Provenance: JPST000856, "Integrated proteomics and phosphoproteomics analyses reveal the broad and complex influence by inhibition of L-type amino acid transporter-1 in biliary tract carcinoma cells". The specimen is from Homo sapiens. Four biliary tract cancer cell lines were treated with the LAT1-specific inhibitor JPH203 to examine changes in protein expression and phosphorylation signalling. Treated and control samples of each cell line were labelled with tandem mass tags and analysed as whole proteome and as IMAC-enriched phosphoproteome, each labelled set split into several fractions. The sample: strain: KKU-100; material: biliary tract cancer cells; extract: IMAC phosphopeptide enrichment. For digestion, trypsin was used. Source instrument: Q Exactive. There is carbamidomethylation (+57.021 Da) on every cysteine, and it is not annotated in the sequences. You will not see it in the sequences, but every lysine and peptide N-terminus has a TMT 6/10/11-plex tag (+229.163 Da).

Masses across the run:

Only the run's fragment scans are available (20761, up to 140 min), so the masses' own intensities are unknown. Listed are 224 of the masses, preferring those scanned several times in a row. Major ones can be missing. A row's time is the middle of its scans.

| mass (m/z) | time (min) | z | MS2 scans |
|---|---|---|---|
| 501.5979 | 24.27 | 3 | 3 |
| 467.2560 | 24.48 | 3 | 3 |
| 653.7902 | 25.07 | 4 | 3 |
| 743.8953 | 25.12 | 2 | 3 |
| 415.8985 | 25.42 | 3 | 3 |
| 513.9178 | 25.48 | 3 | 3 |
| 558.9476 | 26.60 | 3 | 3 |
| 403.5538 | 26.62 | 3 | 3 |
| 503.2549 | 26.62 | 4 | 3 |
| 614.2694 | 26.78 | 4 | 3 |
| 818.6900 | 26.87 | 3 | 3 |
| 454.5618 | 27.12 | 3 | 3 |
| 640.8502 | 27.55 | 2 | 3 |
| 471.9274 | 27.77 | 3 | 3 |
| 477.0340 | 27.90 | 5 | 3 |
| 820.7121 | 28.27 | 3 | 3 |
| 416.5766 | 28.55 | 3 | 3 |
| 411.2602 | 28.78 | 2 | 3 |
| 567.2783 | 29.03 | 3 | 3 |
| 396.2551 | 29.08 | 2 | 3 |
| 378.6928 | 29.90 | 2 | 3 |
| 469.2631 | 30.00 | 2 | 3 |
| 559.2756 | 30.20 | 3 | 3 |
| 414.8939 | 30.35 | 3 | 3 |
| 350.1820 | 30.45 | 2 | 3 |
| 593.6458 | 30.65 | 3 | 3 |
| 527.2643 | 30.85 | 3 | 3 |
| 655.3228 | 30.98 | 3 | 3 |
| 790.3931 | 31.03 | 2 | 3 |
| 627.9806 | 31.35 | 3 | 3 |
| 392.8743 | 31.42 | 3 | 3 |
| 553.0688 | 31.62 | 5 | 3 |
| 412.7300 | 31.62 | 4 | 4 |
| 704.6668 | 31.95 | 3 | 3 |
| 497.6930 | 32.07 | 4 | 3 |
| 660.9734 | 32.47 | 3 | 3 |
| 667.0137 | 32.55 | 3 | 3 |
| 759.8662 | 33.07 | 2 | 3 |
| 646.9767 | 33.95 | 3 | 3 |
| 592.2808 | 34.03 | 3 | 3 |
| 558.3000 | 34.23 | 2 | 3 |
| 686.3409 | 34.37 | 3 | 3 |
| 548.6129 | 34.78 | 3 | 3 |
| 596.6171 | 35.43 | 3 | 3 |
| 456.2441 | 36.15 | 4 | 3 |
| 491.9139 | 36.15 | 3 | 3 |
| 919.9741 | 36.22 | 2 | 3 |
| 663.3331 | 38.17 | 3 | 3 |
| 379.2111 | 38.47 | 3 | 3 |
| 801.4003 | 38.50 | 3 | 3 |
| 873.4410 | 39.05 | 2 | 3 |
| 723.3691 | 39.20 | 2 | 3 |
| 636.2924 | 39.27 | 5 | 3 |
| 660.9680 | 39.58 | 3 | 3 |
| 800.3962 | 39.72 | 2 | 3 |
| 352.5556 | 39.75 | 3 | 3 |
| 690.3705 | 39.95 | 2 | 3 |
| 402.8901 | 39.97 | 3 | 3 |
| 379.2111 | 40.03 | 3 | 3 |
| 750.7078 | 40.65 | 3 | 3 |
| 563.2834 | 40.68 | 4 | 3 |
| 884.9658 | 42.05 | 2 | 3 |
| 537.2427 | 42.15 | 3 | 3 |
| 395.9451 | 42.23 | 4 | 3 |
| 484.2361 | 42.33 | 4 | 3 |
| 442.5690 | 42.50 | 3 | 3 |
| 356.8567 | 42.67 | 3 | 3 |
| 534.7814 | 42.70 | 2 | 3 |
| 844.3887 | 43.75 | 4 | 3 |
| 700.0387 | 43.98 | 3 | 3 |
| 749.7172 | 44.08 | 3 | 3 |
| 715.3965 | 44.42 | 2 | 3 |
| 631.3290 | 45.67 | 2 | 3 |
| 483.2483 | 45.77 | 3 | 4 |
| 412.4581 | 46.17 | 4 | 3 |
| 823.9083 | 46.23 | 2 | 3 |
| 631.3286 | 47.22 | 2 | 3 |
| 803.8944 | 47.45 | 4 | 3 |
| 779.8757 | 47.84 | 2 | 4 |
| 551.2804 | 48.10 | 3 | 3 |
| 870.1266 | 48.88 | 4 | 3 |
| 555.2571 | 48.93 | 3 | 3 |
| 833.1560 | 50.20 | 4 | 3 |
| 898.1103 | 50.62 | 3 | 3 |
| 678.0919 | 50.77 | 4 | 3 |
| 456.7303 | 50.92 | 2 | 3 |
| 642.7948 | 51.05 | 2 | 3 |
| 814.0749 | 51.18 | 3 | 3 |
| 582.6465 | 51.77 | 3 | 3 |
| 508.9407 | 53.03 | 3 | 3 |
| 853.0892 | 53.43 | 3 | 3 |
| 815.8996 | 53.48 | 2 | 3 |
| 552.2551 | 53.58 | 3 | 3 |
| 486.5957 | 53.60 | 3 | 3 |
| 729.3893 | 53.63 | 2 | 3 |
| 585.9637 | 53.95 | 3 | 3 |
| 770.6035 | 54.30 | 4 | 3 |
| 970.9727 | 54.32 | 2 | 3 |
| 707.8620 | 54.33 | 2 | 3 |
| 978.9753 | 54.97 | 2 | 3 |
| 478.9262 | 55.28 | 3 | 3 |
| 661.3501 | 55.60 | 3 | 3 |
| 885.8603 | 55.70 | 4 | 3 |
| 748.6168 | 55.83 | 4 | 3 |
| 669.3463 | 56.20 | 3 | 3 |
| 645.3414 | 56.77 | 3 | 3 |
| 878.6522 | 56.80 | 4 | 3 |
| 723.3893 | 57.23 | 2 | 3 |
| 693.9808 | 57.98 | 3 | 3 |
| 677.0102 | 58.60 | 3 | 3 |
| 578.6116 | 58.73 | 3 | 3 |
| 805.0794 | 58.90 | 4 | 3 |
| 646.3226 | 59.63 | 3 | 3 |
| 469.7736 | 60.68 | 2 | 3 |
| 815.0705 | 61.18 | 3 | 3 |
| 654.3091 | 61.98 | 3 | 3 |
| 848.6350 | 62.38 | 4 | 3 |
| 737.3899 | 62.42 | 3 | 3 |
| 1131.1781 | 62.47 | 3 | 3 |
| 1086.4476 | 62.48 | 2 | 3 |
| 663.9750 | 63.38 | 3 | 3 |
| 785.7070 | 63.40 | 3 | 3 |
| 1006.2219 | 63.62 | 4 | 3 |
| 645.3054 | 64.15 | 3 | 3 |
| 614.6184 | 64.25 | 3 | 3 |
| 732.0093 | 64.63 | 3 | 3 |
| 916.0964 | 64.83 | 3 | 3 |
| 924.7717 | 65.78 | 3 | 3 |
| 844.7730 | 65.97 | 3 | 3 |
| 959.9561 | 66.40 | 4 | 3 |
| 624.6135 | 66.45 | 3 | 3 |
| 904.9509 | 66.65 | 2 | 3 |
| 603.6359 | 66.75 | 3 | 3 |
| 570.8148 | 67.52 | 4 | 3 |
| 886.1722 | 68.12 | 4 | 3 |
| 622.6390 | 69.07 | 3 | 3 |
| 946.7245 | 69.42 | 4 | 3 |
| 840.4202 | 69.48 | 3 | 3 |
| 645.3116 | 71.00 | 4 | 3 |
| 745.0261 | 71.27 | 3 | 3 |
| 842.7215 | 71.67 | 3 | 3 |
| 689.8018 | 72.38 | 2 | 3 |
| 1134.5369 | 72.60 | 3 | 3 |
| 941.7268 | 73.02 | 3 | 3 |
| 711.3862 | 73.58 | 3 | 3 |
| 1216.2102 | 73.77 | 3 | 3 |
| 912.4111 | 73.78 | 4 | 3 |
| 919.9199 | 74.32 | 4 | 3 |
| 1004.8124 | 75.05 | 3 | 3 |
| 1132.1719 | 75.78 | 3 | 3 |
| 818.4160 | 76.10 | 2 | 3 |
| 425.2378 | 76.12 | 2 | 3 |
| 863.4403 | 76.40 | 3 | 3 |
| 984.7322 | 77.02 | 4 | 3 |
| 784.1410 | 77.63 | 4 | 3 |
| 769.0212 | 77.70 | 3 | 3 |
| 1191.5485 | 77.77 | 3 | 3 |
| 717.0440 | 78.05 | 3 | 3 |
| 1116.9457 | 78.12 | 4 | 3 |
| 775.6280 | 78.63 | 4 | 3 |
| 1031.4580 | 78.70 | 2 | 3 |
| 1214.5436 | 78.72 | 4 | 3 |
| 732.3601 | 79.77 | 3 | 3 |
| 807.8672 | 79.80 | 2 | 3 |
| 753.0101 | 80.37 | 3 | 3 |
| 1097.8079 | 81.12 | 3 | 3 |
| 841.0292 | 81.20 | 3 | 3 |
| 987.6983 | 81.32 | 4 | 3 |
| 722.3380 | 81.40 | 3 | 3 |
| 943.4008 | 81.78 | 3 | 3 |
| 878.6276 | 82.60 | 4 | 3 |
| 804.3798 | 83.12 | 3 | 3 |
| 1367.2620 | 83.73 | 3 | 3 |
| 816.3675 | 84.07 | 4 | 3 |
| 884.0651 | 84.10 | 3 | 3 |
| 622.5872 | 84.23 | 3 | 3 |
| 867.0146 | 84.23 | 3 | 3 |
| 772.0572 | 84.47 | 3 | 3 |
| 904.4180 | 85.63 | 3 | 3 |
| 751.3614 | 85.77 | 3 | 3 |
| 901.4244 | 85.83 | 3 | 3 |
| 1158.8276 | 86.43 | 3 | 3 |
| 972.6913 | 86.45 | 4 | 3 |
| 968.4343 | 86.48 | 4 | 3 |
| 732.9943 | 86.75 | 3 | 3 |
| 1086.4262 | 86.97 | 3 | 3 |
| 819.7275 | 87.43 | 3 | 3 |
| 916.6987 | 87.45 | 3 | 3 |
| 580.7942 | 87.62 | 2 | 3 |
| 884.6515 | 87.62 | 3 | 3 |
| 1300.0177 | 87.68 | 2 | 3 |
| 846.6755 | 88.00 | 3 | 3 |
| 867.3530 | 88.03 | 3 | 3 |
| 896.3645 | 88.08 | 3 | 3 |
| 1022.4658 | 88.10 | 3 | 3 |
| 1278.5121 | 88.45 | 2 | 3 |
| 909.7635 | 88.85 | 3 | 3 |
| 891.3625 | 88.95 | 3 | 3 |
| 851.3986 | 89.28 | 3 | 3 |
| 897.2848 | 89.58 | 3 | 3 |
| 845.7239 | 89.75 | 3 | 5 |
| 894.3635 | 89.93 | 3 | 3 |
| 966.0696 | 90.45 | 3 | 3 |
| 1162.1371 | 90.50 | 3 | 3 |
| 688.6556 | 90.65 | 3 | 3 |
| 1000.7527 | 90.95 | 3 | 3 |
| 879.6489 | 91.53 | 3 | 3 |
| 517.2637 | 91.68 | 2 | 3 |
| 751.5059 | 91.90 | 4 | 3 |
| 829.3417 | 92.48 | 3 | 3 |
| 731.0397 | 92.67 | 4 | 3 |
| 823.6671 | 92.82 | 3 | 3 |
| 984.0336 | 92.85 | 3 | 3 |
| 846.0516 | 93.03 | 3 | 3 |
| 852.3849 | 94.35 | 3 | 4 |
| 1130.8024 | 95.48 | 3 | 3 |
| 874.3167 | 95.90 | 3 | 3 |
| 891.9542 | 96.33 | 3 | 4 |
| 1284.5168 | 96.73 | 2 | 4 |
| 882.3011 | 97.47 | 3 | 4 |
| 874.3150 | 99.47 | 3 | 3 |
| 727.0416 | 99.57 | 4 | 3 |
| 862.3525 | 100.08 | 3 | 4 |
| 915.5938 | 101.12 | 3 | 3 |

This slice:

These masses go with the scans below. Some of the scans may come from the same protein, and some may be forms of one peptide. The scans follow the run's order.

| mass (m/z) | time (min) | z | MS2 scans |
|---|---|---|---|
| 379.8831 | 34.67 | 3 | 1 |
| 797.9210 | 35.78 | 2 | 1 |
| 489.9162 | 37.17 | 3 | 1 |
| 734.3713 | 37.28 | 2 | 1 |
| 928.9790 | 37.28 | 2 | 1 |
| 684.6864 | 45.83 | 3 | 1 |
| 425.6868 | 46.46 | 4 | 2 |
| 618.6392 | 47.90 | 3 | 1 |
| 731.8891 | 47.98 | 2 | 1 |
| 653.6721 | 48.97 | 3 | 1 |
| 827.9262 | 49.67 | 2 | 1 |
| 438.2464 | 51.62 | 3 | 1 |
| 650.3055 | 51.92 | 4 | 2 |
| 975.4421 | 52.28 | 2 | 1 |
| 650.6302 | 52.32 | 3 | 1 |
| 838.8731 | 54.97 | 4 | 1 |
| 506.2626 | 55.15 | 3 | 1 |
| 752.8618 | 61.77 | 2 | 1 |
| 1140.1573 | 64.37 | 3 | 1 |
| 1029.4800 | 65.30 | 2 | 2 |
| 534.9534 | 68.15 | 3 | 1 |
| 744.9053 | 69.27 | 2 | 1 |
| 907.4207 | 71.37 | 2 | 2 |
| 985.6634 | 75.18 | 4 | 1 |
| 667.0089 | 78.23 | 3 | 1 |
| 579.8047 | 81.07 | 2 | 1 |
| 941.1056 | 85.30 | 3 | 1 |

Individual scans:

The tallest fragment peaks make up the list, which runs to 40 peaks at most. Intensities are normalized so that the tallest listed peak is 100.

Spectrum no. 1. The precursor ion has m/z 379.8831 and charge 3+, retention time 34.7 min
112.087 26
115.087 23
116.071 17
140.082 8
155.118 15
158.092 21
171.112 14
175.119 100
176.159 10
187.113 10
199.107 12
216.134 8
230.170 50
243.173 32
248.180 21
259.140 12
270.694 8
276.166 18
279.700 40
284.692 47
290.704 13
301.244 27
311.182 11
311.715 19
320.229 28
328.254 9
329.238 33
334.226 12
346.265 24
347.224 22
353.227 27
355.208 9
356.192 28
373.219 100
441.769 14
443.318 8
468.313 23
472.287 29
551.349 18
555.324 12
What each peak is: y1 +R 175.119, y2 +T 276.166, y3 +P 373.219, y3(2+) 187.113, y4 +V 472.287, b1 +V 329.238, b2(2+) +R 243.173, y1-NH3 158.092, y2-NH3 259.140, y3-H2O 355.208, y3-NH3 356.192, y5-H3PO4 555.324, b2-NH3 468.313, b3-H3PO4(2+) 284.692, b4-H3PO4(2+) 334.226, a1 301.244, p-H3PO4(3+) 347.224, int. PT-CO 171.112, int. PT 199.107, Imm-R-NH3 112.087, whole tag 230.170
Peptide candidates:
  VRT[Phospho]VPTR, 99%
From: Rho guanine nucleotide exchange factor 40 (ARHGEF40, Q8TER5)

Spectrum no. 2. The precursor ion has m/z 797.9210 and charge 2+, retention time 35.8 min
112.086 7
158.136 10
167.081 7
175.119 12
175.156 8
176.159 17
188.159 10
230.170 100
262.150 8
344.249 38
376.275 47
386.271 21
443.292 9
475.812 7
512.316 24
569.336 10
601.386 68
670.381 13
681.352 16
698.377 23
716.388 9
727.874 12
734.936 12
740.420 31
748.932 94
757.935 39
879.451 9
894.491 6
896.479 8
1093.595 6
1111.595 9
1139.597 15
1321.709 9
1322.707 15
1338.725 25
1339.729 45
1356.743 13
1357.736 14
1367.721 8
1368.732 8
What each peak is: y1 +K 376.275, y3 +PQ 601.386, y5 +PT[Phospho] 879.451, b1 +R 386.271, b2 +G 443.292, b5 +SGE 716.388, y9-H3PO4 1111.595, b3-H2O 512.316, b4-H2O 569.336, b5-H2O 698.377, b7-H3PO4 896.479, p-H3PO4(2+) 748.932, Imm-R-NH3 112.086, whole tag 230.170
Peptide candidates:
  RGSGEPT[Phospho]PQK, 99%
From: Pecanex-like protein 3 (PCNX3, Q9H6A9)

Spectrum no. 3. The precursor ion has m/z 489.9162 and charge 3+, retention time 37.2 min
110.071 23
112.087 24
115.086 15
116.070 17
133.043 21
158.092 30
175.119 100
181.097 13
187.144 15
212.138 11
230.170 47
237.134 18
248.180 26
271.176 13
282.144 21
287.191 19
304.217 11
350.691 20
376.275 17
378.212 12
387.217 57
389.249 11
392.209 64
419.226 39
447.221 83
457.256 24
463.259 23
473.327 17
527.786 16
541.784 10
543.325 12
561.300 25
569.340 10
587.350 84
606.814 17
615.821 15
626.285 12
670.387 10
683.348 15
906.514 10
What each peak is: y1 +R 175.119, y3 +TL 389.249, y5 +PT 587.350, b1 +G 287.191, b2 +C 447.221, b4(2+) +PR 350.691, y1-NH3 158.092, y2-NH3 271.176, y5-H2O 569.340, y6-H3PO4 670.387, b4-NH3 683.348, b5-H3PO4(2+) 392.209, b8-H3PO4(2+) 541.784, a2 419.226, p-H3PO4(3+) 457.256, Imm-R-NH3 112.087, Imm-C(cam) 133.043, whole tag 230.170
Peptide candidates:
  GCPRT[Phospho]PTTLR, 99%
From: Serine/threonine-protein kinase N3 (PKN3, Q6P5Z2)

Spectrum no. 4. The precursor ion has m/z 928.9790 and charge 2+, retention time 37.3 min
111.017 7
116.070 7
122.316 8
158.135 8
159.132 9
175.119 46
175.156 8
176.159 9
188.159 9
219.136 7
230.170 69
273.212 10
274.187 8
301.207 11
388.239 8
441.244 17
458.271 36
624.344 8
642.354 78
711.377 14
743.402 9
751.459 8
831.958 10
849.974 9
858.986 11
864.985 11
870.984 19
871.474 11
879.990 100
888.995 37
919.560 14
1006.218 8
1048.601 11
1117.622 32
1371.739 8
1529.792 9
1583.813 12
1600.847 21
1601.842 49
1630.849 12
What each peak is: y1 +R 175.119, y2 +V 274.187, y4 +PS 458.271, y6 +PS 642.354, b1 +A 301.207, b2 +S 388.239, b5 +SSK 919.560, b6 +E 1048.601, y4-NH3 441.244, y6-H2O 624.344, y7-H3PO4 711.377, y11-H3PO4 1371.739, b7-H3PO4 1117.622, b11-H3PO4(2+) 743.402, a1 273.212, p-H3PO4(2+) 879.990, whole tag 230.170
Peptide candidates:
  ASSSKES[Phospho]PSPSVR, 98%
From: Coiled-coil and C2 domain-containing protein 1B (CC2D1B, Q5T0F9)

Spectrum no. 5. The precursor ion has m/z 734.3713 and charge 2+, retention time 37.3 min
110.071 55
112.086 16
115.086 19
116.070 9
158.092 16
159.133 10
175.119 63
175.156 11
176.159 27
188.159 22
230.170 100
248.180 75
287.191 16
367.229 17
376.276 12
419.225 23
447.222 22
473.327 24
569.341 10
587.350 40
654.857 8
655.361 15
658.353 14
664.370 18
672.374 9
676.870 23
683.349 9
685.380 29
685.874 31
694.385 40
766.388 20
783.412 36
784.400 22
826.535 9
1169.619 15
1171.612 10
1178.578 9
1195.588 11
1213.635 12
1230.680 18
The same neutral mass as scan 3, at another charge and at about the same time. Recurring here: scan 3's b1, b2, y1 and y5.
What each peak is: y1 +R 175.119, y5 587.350, b1 +G 287.191, b2 +C 447.222, y1-NH3 158.092, y5-H2O 569.341, b4-NH3 683.349, b5-H3PO4 783.412, a2 419.225, p-H3PO4(2+) 685.380, Imm-R-NH3 112.086, whole tag 230.170
Peptide candidates:
  GCPRT[Phospho]PTTLR, 85%
From: Serine/threonine-protein kinase N3 (PKN3, Q6P5Z2)

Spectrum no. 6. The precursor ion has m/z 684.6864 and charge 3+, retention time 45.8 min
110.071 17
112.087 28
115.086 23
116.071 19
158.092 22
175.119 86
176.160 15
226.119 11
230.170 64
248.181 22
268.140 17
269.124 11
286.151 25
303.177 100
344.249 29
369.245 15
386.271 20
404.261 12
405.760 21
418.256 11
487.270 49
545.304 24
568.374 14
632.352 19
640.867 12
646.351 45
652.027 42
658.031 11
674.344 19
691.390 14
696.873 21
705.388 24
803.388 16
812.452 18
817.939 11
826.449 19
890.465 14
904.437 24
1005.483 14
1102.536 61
What each peak is: y1 +R 175.119, y2 +Q 303.177, y4 +LE 545.304, y5 +E 674.344, y6 +E 803.388, y7 +T 904.437, y8 +T 1005.483, y9 +P 1102.536, b1 +R 386.271, y1-NH3 158.092, y2-NH3 286.151, b3-H3PO4 568.374, b9-H3PO4(2+) 640.867, b10-H3PO4(2+) 705.388, b12-H3PO4(2+) 826.449, p-H3PO4(3+) 652.027, Imm-R-NH3 112.087, whole tag 230.170
Peptide candidates:
  RLS[Phospho]QRPTTEELEQR, 99%
From: Phosphatase and actin regulator 2 (PHACTR2, O75167)

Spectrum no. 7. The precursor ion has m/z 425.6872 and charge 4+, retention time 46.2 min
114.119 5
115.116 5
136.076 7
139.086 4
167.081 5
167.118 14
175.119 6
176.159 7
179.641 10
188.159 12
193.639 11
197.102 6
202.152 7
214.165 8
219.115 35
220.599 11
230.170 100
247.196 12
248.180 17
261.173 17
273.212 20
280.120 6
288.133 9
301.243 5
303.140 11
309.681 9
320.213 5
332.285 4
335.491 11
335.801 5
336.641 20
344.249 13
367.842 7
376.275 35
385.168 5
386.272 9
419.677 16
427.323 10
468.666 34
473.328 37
What each peak is: none made
Peptide candidates: not identified

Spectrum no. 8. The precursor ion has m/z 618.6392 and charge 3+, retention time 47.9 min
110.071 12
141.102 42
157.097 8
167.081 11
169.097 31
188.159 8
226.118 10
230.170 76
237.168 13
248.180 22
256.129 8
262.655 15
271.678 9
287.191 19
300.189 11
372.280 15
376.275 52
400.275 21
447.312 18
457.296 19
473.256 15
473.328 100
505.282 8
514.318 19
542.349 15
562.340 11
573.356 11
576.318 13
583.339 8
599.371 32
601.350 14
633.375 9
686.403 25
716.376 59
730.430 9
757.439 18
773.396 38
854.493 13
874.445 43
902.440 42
What each peak is: y1 +K 376.275, y2 +P 473.328, y2(2+) 237.168, b1 +G 287.191, b2 +L 400.275, b3 +G 457.296, b4 +G 514.318, b5 +S 601.350, b6 +D 716.376, b7 +G 773.396, b8 +E 902.440, y3-H3PO4 542.349, y3-H3PO4(2+) 271.678, y4-H3PO4 599.371, y4-H3PO4(2+) 300.189, y5-H3PO4 686.403, y6-H3PO4 757.439, y7-H3PO4 854.493, b5-H2O 583.339, a2 372.280, a5 573.356, a8 874.445, int. PA-CO 141.102, int. PA 169.097, int. PAS 256.129, whole tag 230.170
Peptide candidates:
  GLGGSDGEPASGS[Phospho]PK, 99%
From: Pecanex-like protein 3 (PCNX3, Q9H6A9)

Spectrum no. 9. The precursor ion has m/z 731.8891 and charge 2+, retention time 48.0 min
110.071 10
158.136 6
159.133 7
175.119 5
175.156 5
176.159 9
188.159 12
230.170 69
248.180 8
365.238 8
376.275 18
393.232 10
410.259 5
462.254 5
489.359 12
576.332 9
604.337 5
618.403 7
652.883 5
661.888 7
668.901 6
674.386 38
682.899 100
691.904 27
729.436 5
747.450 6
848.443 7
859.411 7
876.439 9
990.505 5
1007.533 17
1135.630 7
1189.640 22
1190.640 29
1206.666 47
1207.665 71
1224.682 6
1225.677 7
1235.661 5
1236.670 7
What each peak is: y1 +K 376.275, y2 +L 489.359, y3 +E 618.403, y4 +E 747.450, b1 +Y 393.232, y4-H2O 729.436, b2-H3PO4 462.254, b5-H3PO4 876.439, a1 365.238, p-H3PO4(2+) 682.899, whole tag 230.170
Peptide candidates:
  YS[Phospho]REELK, 99%
From: Zinc transporter ZIP6 (SLC39A6, Q13433)

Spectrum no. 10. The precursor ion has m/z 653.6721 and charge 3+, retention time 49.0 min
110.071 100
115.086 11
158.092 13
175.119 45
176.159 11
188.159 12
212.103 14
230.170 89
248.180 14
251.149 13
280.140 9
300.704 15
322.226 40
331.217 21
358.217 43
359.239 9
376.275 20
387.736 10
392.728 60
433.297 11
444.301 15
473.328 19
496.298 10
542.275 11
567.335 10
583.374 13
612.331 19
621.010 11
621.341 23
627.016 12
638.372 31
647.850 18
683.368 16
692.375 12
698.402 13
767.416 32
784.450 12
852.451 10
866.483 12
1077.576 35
What each peak is: y1 +R 175.119, y3 +LA 359.239, y4 +H 496.298, y5 +A 567.335, y6 +A 638.372, y7 +E 767.416, y8 +V 866.483, y10 +PN 1077.576, b1 +T 331.217, b2 +L 444.301, b3(2+) +R 300.704, b4(2+) +D 358.217, y1-NH3 158.092, y6-NH3 621.341, b3-NH3 583.374, b4-NH3 698.402, b5-H3PO4 784.450, b5-H3PO4(2+) 392.728, b9-H3PO4(2+) 612.331, b10-H3PO4(2+) 647.850, b11-H3PO4(2+) 683.368, p-H3PO4(3+) 621.010, int. PN 212.103, int. HL 251.149, int. AAH 280.140, Imm-H 110.071, whole tag 230.170
Peptide candidates:
  TLRDS[Phospho]PNVEAAHLAR, 99%
From: Zinc finger transcription factor Trps1 (TRPS1, Q9UHF7)

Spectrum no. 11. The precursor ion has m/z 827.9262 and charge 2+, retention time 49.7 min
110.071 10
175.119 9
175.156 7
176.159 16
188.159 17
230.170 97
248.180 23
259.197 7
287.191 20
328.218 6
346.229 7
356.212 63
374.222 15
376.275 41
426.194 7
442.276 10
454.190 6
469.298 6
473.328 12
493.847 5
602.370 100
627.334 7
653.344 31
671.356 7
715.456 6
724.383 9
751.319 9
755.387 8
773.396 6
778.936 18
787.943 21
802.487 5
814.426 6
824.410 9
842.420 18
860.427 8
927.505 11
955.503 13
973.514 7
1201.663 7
What each peak is: y1 +K 376.275, y3 +PE 602.370, y4 +I 715.456, y5 +S 802.487, y9 1201.663, b1 +G 287.191, b2 +S[Phospho] 454.190, b2-H3PO4 356.212, b5-H3PO4 627.334, b6-H3PO4 755.387, b7-H3PO4 842.420, b8-H3PO4 955.503, a1 259.197, a2 426.194, p-H3PO4(2+) 778.936, whole tag 230.170
Peptide candidates:
  GS[Phospho]PSSQSIPEK, 98%
From: Kinesin-like protein KIF13A (KIF13A, Q9H1H9)

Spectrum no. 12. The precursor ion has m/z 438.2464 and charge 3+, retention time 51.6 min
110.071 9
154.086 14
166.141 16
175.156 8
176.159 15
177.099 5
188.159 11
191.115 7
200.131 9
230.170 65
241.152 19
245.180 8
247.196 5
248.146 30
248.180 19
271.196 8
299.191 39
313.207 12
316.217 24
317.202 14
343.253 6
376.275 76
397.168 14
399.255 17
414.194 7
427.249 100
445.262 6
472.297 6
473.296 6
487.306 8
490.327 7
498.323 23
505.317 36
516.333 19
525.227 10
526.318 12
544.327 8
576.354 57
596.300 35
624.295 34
What each peak is: y1 +K 376.275, y2 +E 505.317, y3 +A 576.354, b1 +S[Phospho] 397.168, b2 +Q 525.227, b3 +V 624.295, y2-H2O 487.306, b2-H3PO4 427.249, b3-H3PO4 526.318, a3 596.300, whole tag 230.170
Peptide candidates:
  S[Phospho]QVIAEK, 99%
From: Dedicator of cytokinesis protein 5 (DOCK5, Q9H7D0)

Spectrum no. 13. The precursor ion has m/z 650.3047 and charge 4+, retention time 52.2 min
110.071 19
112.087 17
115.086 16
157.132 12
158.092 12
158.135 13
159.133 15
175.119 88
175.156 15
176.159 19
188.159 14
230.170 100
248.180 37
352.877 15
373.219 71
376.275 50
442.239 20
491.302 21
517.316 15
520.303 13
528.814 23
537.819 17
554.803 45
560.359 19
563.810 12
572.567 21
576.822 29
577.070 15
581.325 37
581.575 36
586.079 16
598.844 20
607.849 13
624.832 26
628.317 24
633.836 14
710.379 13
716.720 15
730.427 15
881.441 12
What each peak is: none made
Peptide candidates: no confident match

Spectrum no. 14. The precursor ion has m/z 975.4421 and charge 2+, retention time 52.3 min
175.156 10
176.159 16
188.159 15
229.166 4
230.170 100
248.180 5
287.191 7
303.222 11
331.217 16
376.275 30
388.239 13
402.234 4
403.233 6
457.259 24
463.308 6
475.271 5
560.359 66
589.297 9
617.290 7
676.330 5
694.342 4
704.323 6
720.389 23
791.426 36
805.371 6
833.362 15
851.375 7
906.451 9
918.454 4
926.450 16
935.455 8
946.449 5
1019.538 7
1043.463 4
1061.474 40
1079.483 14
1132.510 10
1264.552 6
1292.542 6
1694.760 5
What each peak is: y1 +K 376.275, y2 +S 463.308, y3 +P 560.359, y4 +C 720.389, y5 +A 791.426, y6 +D 906.451, y7 +L 1019.538, b1 +T 331.217, b2 +G 388.239, b3 +S 475.271, b3-H2O 457.259, b4-H2O 617.290, b5-H3PO4 704.323, b6-H3PO4 833.362, b7-H3PO4 946.449, b8-H3PO4 1061.474, b9-H3PO4 1132.510, b10-H3PO4 1292.542, a1 303.222, p-H3PO4(2+) 926.450, whole tag 230.170
Peptide candidates:
  TGSCS[Phospho]ELDACPSK, 85%
  TGS[Phospho]CSELDACPSK, 15%
From: Kinesin-like protein KIF13A (KIF13A, Q9H1H9)

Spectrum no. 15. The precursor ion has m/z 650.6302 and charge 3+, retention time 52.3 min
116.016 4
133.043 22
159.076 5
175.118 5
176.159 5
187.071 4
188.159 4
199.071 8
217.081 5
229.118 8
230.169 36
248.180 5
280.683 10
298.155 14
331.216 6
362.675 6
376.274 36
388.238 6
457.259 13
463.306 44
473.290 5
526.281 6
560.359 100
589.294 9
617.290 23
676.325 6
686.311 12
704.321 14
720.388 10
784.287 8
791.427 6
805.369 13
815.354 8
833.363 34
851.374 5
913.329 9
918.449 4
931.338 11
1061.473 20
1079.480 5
The same neutral mass as scan 14, at another charge and at about the same time. A modification may sit on another residue here, which would move the fragments between the two sites. Recurring here: that scan's b1, b2, y1, y2, y3, y4 and y5.
What each peak is: y1 +K 376.274, y2 +S 463.306, y3 +P 560.359, y3(2+) 280.683, y4 +C 720.388, y5 +A 791.427, b1 +T 331.216, b2 +G 388.238, b6 931.338, b3-H3PO4 457.259, b4-H3PO4 617.290, b5-H3PO4 704.321, b5-H2O 784.287, b6-H3PO4 833.363, b6-H2O 913.329, b8-H3PO4 1061.473, int. DA-CO 159.076, int. DA 187.071, int. SE-H2O 199.071, int. SE 217.081, int. LD 229.118, Imm-C(cam) 133.043, whole tag 230.169
Peptide candidates:
  TGS[Phospho]CSELDACPSK, 98%
From: Kinesin-like protein KIF13A (KIF13A, Q9H1H9)

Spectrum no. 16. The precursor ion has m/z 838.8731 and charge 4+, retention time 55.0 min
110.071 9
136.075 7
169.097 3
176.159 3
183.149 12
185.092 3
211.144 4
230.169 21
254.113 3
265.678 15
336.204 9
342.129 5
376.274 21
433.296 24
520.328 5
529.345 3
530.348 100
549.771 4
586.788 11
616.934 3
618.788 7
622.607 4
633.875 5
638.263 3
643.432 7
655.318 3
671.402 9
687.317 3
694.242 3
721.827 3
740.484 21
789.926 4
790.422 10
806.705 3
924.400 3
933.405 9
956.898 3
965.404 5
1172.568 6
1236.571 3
What each peak is: y1 +K 376.274, y2 +G 433.296, y3 +P 530.348, y3(2+) 265.678, y4 +L 643.432, y5 +P 740.484, b4 671.402, b4(2+) 336.204, b9 1236.571, b9(2+) 618.788, b10(2+) +H 687.317, b9-CH4SO 1172.568, b11-H3PO4(2+) 721.827, b15-H3PO4(2+) 965.404, int. PL-CO 183.149, int. SP 185.092, int. PL 211.144, Imm-H 110.071, Imm-Y 136.075, whole tag 230.169
Peptide candidates:
  GRLDSSEM[Oxidation]DHS[Phospho]ENEDYTM[Oxidation]SSPLPGK, 85%
From: Sister chromatid cohesion protein PDS5 homolog B (PDS5B, Q9NTI5)

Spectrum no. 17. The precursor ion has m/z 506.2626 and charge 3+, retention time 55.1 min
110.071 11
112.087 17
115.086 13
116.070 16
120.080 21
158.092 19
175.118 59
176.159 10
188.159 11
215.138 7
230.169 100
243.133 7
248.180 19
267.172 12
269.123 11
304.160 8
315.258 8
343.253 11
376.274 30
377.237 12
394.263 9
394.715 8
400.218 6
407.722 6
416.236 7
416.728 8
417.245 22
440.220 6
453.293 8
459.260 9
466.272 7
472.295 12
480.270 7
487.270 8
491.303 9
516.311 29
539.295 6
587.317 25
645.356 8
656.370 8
What each peak is: y1 +R 175.118, y2 +E 304.160, y3 +L 417.245, y4 +V 516.311, b1 +F 377.237, b2(2+) +R 267.172, y1-NH3 158.092, y3-NH3 400.218, y6-H3PO4 656.370, b3-NH3 645.356, b5-H3PO4(2+) 416.728, Imm-R-NH3 112.087, Imm-F 120.080, whole tag 230.169
Peptide candidates:
  FRETS[Phospho]AVLER, 90%
  FRET[Phospho]SAVLER, 10%
From: Phosphatase and actin regulator 2 (PHACTR2, O75167)

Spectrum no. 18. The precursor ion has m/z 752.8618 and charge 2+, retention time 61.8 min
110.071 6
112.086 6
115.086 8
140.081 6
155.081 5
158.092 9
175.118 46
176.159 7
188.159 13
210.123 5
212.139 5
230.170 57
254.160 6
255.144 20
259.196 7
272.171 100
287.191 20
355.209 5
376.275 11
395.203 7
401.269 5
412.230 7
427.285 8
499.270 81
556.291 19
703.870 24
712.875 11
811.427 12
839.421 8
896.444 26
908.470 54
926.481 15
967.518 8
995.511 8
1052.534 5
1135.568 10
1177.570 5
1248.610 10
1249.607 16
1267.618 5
What each peak is: y1 +R 175.118, y2 +P 272.171, b1 +G 287.191, b3 +PD 499.270, b4 +G 556.291, b6 +PW 839.421, b7 +G 896.444, b8 +V 995.511, b9 +G 1052.534, y1-NH3 158.092, y2-H2O 254.160, y2-NH3 255.144, y3-H3PO4 355.209, y4-H3PO4 412.230, y9-H3PO4 908.470, b10-H3PO4 1135.568, a1 259.196, a6 811.427, a8 967.518, p-H3PO4(2+) 703.870, int. GP 155.081, Imm-R-NH3 112.086, whole tag 230.170
Peptide candidates:
  GPDGPWGVGT[Phospho]PR, 99%
From: Rho guanine nucleotide exchange factor 40 (ARHGEF40, Q8TER5)

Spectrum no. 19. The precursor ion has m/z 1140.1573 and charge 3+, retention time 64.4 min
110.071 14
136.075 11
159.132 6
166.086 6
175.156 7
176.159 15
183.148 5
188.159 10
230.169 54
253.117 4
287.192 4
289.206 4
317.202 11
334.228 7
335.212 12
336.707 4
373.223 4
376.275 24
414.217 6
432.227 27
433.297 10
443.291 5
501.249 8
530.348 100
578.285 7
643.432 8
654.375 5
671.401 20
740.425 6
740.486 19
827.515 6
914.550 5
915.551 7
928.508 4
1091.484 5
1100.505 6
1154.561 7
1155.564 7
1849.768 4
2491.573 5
What each peak is: y1 +K 376.275, y2 +G 433.297, y3 +P 530.348, y4 +L 643.432, y5 +P 740.486, y6 +S 827.515, y7 +S 914.550, b1 +G 287.192, b2 +R 443.291, b4 +LD 671.401, b4-NH3 654.375, b5-H3PO4 740.425, Imm-H 110.071, Imm-Y 136.075, whole tag 230.169, y7 M+1 915.551
Peptide candidates:
  GRLDS[Phospho]S[Phospho]EM[Oxidation]DHSENEDYTMSSPLPGK via the M+2 peak, 15%
  GRLDS[Phospho]SEM[Oxidation]DHS[Phospho]ENEDYTMSSPLPGK via the M+2 peak, 10%
  GRLDS[Phospho]SEM[Oxidation]DHSENEDY[Phospho]TMSSPLPGK via the M+2 peak, 10%
  GRLDS[Phospho]SEM[Oxidation]DHSENEDYT[Phospho]MSSPLPGK via the M+2 peak, 10%
From: Sister chromatid cohesion protein PDS5 homolog B (PDS5B, Q9NTI5), if the peptide is right

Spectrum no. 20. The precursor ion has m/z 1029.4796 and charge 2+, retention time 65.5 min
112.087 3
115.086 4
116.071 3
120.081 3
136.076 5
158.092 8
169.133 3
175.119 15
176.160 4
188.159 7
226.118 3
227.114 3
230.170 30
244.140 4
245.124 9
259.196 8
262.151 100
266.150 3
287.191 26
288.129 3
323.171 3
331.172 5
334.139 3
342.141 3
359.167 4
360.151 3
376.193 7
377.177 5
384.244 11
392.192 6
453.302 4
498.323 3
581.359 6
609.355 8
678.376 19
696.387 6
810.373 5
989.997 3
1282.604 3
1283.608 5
What each peak is: y1 +R 175.119, y2 +S 262.151, y3 +N[Deamidated] 377.177, b1 +G 287.191, b2 +P 384.244, b4 +PQ 609.355, b5 +S 696.387, y1-NH3 158.092, y2-H2O 244.140, y2-NH3 245.124, y3-H2O 359.167, y3-NH3 360.151, b5-H2O 678.376, a1 259.196, a3 453.302, a4 581.359, int. PQ 226.118, int. PPQ 323.171, int. FEG 334.139, Imm-R-NH3 112.087, Imm-F 120.081, Imm-Y 136.076, whole tag 230.170
Peptide candidates:
  GPPQSPVFEGVY[Phospho]NN[Deamidated]SR, 80%
From: Ataxin-2-like protein (ATXN2L, Q8WWM7), if the peptide is right

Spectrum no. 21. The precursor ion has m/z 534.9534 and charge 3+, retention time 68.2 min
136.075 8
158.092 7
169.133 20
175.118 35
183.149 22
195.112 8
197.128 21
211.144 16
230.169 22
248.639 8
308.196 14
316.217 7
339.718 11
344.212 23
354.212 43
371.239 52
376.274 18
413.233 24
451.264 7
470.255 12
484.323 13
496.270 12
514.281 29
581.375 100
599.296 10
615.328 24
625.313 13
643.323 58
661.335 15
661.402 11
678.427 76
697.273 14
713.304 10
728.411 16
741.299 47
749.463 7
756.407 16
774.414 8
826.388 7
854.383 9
What each peak is: y1 +R 175.118, y3 +PV 371.239, y4 +L 484.323, y5 +P 581.375, y6 +P 678.427, y6(2+) 339.718, y7 +A 749.463, b1 +N 344.212, b4 +S[Phospho]TE 741.299, b5 +L 854.383, y1-NH3 158.092, y3-NH3 354.212, y6-NH3 661.402, b2-H3PO4 413.233, b3-H3PO4 514.281, b4-H3PO4 643.323, b5-H3PO4 756.407, a1 316.217, a4 713.304, a5 826.388, int. PV-CO 169.133, int. PL-CO 183.149, int. PP 195.112, int. PV 197.128, int. PL 211.144, int. PPL 308.196, whole tag 230.169
Peptide candidates:
  NS[Phospho]TELAPPLPVR, 85%
  NST[Phospho]ELAPPLPVR, 10%
From: Dedicator of cytokinesis protein 5 (DOCK5, Q9H7D0)

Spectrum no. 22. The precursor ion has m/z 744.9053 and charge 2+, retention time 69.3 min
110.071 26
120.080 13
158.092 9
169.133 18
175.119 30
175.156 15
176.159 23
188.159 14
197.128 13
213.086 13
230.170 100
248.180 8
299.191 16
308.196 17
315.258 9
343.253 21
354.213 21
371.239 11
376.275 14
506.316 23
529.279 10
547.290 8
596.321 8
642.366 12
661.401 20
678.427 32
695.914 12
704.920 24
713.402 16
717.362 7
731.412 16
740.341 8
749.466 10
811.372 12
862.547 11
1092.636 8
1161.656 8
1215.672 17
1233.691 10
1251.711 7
Against scan 21, the neutral mass is about 114.04 Da lighter. Recurring here: scan 21's y1, y3, y6 and y7. Shifted by that mass: that scan's b5 to 740.341 (b4 here).
What each peak is: y1 +R 175.119, y3 +PV 371.239, y6 +PPL 678.427, y7 +A 749.466, y8 +L 862.547, y10 +TE 1092.636, b4 740.341, b5 +A 811.372, y1-NH3 158.092, y3-NH3 354.213, y6-NH3 661.401, b3-H3PO4 529.279, b4-H3PO4 642.366, b5-H3PO4 713.402, p-H3PO4(2+) 695.914, int. PPL 308.196, whole tag 230.170
Peptide candidates:
  S[Phospho]TELAPPLPVR, 99%
From: Dedicator of cytokinesis protein 5 (DOCK5, Q9H7D0)

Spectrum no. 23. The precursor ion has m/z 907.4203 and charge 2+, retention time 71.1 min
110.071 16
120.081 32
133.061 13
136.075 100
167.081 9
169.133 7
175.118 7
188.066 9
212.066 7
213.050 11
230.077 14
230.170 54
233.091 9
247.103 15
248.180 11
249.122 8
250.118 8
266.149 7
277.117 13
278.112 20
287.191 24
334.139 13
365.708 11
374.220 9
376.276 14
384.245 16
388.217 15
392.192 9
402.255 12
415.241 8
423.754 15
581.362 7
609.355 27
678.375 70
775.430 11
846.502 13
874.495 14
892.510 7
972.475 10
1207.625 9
What each peak is: y1 +N 133.061, y2 +N 247.103, b1 +G 287.191, b2 +P 384.245, b4 +PQ 609.355, b7 +S[Phospho]PV 972.475, y2-NH3 230.077, b5-H3PO4 678.375, b6-H3PO4 775.430, b7-H3PO4 874.495, b10-H3PO4 1207.625, a4 581.362, int. FE-CO 249.122, int. YN-CO 250.118, int. FE 277.117, int. YN 278.112, int. FEG 334.139, Imm-F 120.081, Imm-Y 136.075, whole tag 230.170
Peptide candidates:
  GPPQS[Phospho]PVFEGVYNN, 99%
From: Ataxin-2-like protein (ATXN2L, Q8WWM7)

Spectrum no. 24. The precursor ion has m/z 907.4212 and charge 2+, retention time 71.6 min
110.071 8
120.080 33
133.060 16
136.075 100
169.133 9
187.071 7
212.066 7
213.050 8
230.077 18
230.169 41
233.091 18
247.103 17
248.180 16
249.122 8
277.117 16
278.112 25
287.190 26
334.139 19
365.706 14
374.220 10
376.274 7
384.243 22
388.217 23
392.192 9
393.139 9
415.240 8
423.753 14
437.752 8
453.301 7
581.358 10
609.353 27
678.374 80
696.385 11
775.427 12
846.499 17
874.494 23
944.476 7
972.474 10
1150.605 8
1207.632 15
The same precursor as scan 23. Shared peaks include scan 23's b1, b2, b4, b7, y1 and y2.
What each peak is: y1 +N 133.060, y2 +N 247.103, b1 +G 287.190, b2 +P 384.243, b4 +PQ 609.353, b7 +S[Phospho]PV 972.474, y2-NH3 230.077, y3-NH3 393.139, b5-H3PO4 678.374, b6-H3PO4 775.427, b7-H3PO4 874.494, b9-H3PO4 1150.605, b10-H3PO4 1207.632, a3 453.301, a4 581.358, a7 944.476, int. EG 187.071, int. FE-CO 249.122, int. FE 277.117, int. YN 278.112, int. FEG 334.139, Imm-F 120.080, Imm-Y 136.075, whole tag 230.169
Peptide candidates:
  GPPQS[Phospho]PVFEGVYNN, 85%
From: Ataxin-2-like protein (ATXN2L, Q8WWM7)

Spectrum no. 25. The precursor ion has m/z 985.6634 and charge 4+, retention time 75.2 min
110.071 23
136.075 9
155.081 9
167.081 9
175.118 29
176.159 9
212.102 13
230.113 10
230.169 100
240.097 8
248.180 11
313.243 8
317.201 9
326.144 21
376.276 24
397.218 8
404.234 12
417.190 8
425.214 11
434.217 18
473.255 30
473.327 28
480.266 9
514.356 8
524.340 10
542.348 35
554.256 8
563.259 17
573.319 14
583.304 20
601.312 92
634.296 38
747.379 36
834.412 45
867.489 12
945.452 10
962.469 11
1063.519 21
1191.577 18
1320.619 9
What each peak is: none made
Peptide candidates: unidentified

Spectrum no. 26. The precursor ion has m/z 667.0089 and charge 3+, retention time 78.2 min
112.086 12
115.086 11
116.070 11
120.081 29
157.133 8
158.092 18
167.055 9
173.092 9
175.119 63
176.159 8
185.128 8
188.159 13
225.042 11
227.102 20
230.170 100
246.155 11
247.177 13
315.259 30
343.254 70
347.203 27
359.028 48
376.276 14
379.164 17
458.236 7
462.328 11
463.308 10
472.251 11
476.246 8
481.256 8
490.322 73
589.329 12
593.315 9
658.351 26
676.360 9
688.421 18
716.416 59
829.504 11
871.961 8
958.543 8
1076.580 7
What each peak is: y1 +R 175.119, y2 +A 246.155, y3 +T 347.203, y4 +E 476.246, y5 +L 589.329, b1 +L 343.254, b2 +F 490.322, b4 +PE 716.416, b5 +L 829.504, b6 +E 958.543, y1-NH3 158.092, y4-H2O 458.236, y6-H3PO4 658.351, y8-H3PO4(2+) 472.251, y10-H3PO4(2+) 593.315, a1 315.259, a2 462.328, a4 688.421, int. TA 173.092, int. PE 227.102, Imm-R-NH3 112.086, Imm-F 120.081, whole tag 230.170
Peptide candidates:
  LFPELEERS[Phospho]LETAR, 99%
From: Pecanex-like protein 3 (PCNX3, Q9H6A9)

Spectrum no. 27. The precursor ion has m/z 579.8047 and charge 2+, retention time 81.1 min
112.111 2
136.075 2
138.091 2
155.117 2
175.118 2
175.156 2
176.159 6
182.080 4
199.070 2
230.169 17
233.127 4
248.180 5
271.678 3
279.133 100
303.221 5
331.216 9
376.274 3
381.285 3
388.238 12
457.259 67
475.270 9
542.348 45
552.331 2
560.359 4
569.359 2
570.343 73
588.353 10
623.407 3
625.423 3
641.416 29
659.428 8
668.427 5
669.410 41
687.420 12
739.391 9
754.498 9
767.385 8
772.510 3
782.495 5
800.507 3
What each peak is: y1 +Y 182.080, y2 +P 279.133, b1 +T 331.216, b2 +G 388.238, b5 +S[Phospho]IV 767.385, b3-H3PO4 457.259, b4-H3PO4 570.343, b5-H3PO4 669.410, b6-H3PO4 782.495, a1 303.221, a5 739.391, Imm-Y 136.075, whole tag 230.169
Peptide candidates:
  TGS[Phospho]IVLPY, 99%
From: Dedicator of cytokinesis protein 5 (DOCK5, Q9H7D0)

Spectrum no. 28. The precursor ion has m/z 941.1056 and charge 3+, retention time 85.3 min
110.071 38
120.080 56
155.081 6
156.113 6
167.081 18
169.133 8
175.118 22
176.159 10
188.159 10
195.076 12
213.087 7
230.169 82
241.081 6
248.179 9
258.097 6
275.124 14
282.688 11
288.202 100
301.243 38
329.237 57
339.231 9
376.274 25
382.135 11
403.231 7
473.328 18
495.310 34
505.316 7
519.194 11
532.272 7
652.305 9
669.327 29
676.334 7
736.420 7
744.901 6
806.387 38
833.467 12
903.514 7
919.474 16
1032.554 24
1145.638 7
What each peak is: y1 +R 175.118, y2 +L 288.202, y3 +D 403.231, y4 +E 532.272, y5 +H 669.327, y6 +H 806.387, y7 +I 919.474, y8 +L 1032.554, y9 +I 1145.638, b1 +V 329.237, y5-NH3 652.305, b3-H3PO4 495.310, a1 301.243, int. HH 275.124, int. HED 382.135, int. HHED 519.194, Imm-H 110.071, Imm-F 120.080, whole tag 230.169
Peptide candidates:
  VPS[Phospho]PLT[Phospho]DEEGDFILIHHEDLR, 99%
From: Coiled-coil and C2 domain-containing protein 1B (CC2D1B, Q5T0F9)

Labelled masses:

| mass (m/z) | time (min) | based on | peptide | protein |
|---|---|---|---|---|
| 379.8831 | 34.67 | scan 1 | VRT[Phospho]VPTR | ARHGEF40 |
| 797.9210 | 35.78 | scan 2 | RGSGEPT[Phospho]PQK | PCNX3 |
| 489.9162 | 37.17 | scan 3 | GCPRT[Phospho]PTTLR | PKN3 |
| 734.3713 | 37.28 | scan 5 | GCPRT[Phospho]PTTLR | PKN3 |
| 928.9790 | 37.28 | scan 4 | ASSSKES[Phospho]PSPSVR | CC2D1B |
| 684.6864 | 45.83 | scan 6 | RLS[Phospho]QRPTTEELEQR | PHACTR2 |
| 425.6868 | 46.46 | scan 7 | unlabelled | - |
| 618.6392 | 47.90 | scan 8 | GLGGSDGEPASGS[Phospho]PK | PCNX3 |
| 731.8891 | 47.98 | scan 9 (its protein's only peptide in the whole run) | YS[Phospho]REELK | SLC39A6 (rests on one peptide) |
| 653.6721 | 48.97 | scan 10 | TLRDS[Phospho]PNVEAAHLAR | TRPS1 |
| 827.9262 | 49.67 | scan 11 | GS[Phospho]PSSQSIPEK | KIF13A |
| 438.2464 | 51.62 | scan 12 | S[Phospho]QVIAEK | DOCK5 |
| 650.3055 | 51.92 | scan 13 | unlabelled | - |
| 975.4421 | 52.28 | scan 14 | TGSCS[Phospho]ELDACPSK (site uncertain) | KIF13A |
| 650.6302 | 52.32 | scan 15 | TGS[Phospho]CSELDACPSK | KIF13A |
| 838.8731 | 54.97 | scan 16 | GRLDSSEM[Oxidation]DHS[Phospho]ENEDYTM[Oxidation]SSPLPGK | PDS5B |
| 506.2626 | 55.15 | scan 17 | FRETS[Phospho]AVLER (site uncertain) | PHACTR2 |
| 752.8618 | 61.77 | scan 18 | GPDGPWGVGT[Phospho]PR | ARHGEF40 |
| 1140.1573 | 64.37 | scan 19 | GRLDS[Phospho]S[Phospho]EM[Oxidation]DHSENEDYTMSSPLPGK via the M+2 peak (only a guess) | PDS5B, if the peptide is right |
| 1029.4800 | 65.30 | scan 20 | GPPQSPVFEGVY[Phospho]NN[Deamidated]SR (uncertain) | ATXN2L, if the peptide is right |
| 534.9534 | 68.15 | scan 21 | NS[Phospho]TELAPPLPVR (site uncertain) | DOCK5 |
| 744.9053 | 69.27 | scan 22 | S[Phospho]TELAPPLPVR | DOCK5 |
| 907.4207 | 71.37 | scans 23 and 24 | GPPQS[Phospho]PVFEGVYNN | ATXN2L |
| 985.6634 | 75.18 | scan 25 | unlabelled | - |
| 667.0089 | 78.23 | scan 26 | LFPELEERS[Phospho]LETAR | PCNX3 |
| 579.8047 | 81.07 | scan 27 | TGS[Phospho]IVLPY | DOCK5 |
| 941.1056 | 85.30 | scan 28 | VPS[Phospho]PLT[Phospho]DEEGDFILIHHEDLR | CC2D1B |

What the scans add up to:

- Scans 1 and 18: 2 peptides of Rho guanine nucleotide exchange factor 40 (ARHGEF40, Q8TER5). These scans cover residues 268-274 and 1065-1076 of its 1519 residues.
- Scans 2, 8 and 26: 3 peptides of Pecanex-like protein 3 (PCNX3, Q9H6A9). These scans cover residues 285-294, 1017-1030 and 1943-1957 of its 2034 residues.
- Scans 4 and 28: 2 peptides of Coiled-coil and C2 domain-containing protein 1B (CC2D1B, Q5T0F9). These scans cover residues 522-534 and 591-611 of its 858 residues.
- Scans 6 and 17: 2 peptides of Phosphatase and actin regulator 2 (PHACTR2, O75167). These scans cover residues 55-64 and 520-533 of its 634 residues.
- Scans 11, 14 and 15: 2 peptides of Kinesin-like protein KIF13A (KIF13A, Q9H1H9). These scans cover residues 1678-1688 and 1696-1708 of its 1805 residues.
- Scans 12, 21, 22 and 27: 4 peptides of Dedicator of cytokinesis protein 5 (DOCK5, Q9H7D0). These scans cover residues 1654-1661, 1742-1748 and 1833-1844 of its 1870 residues.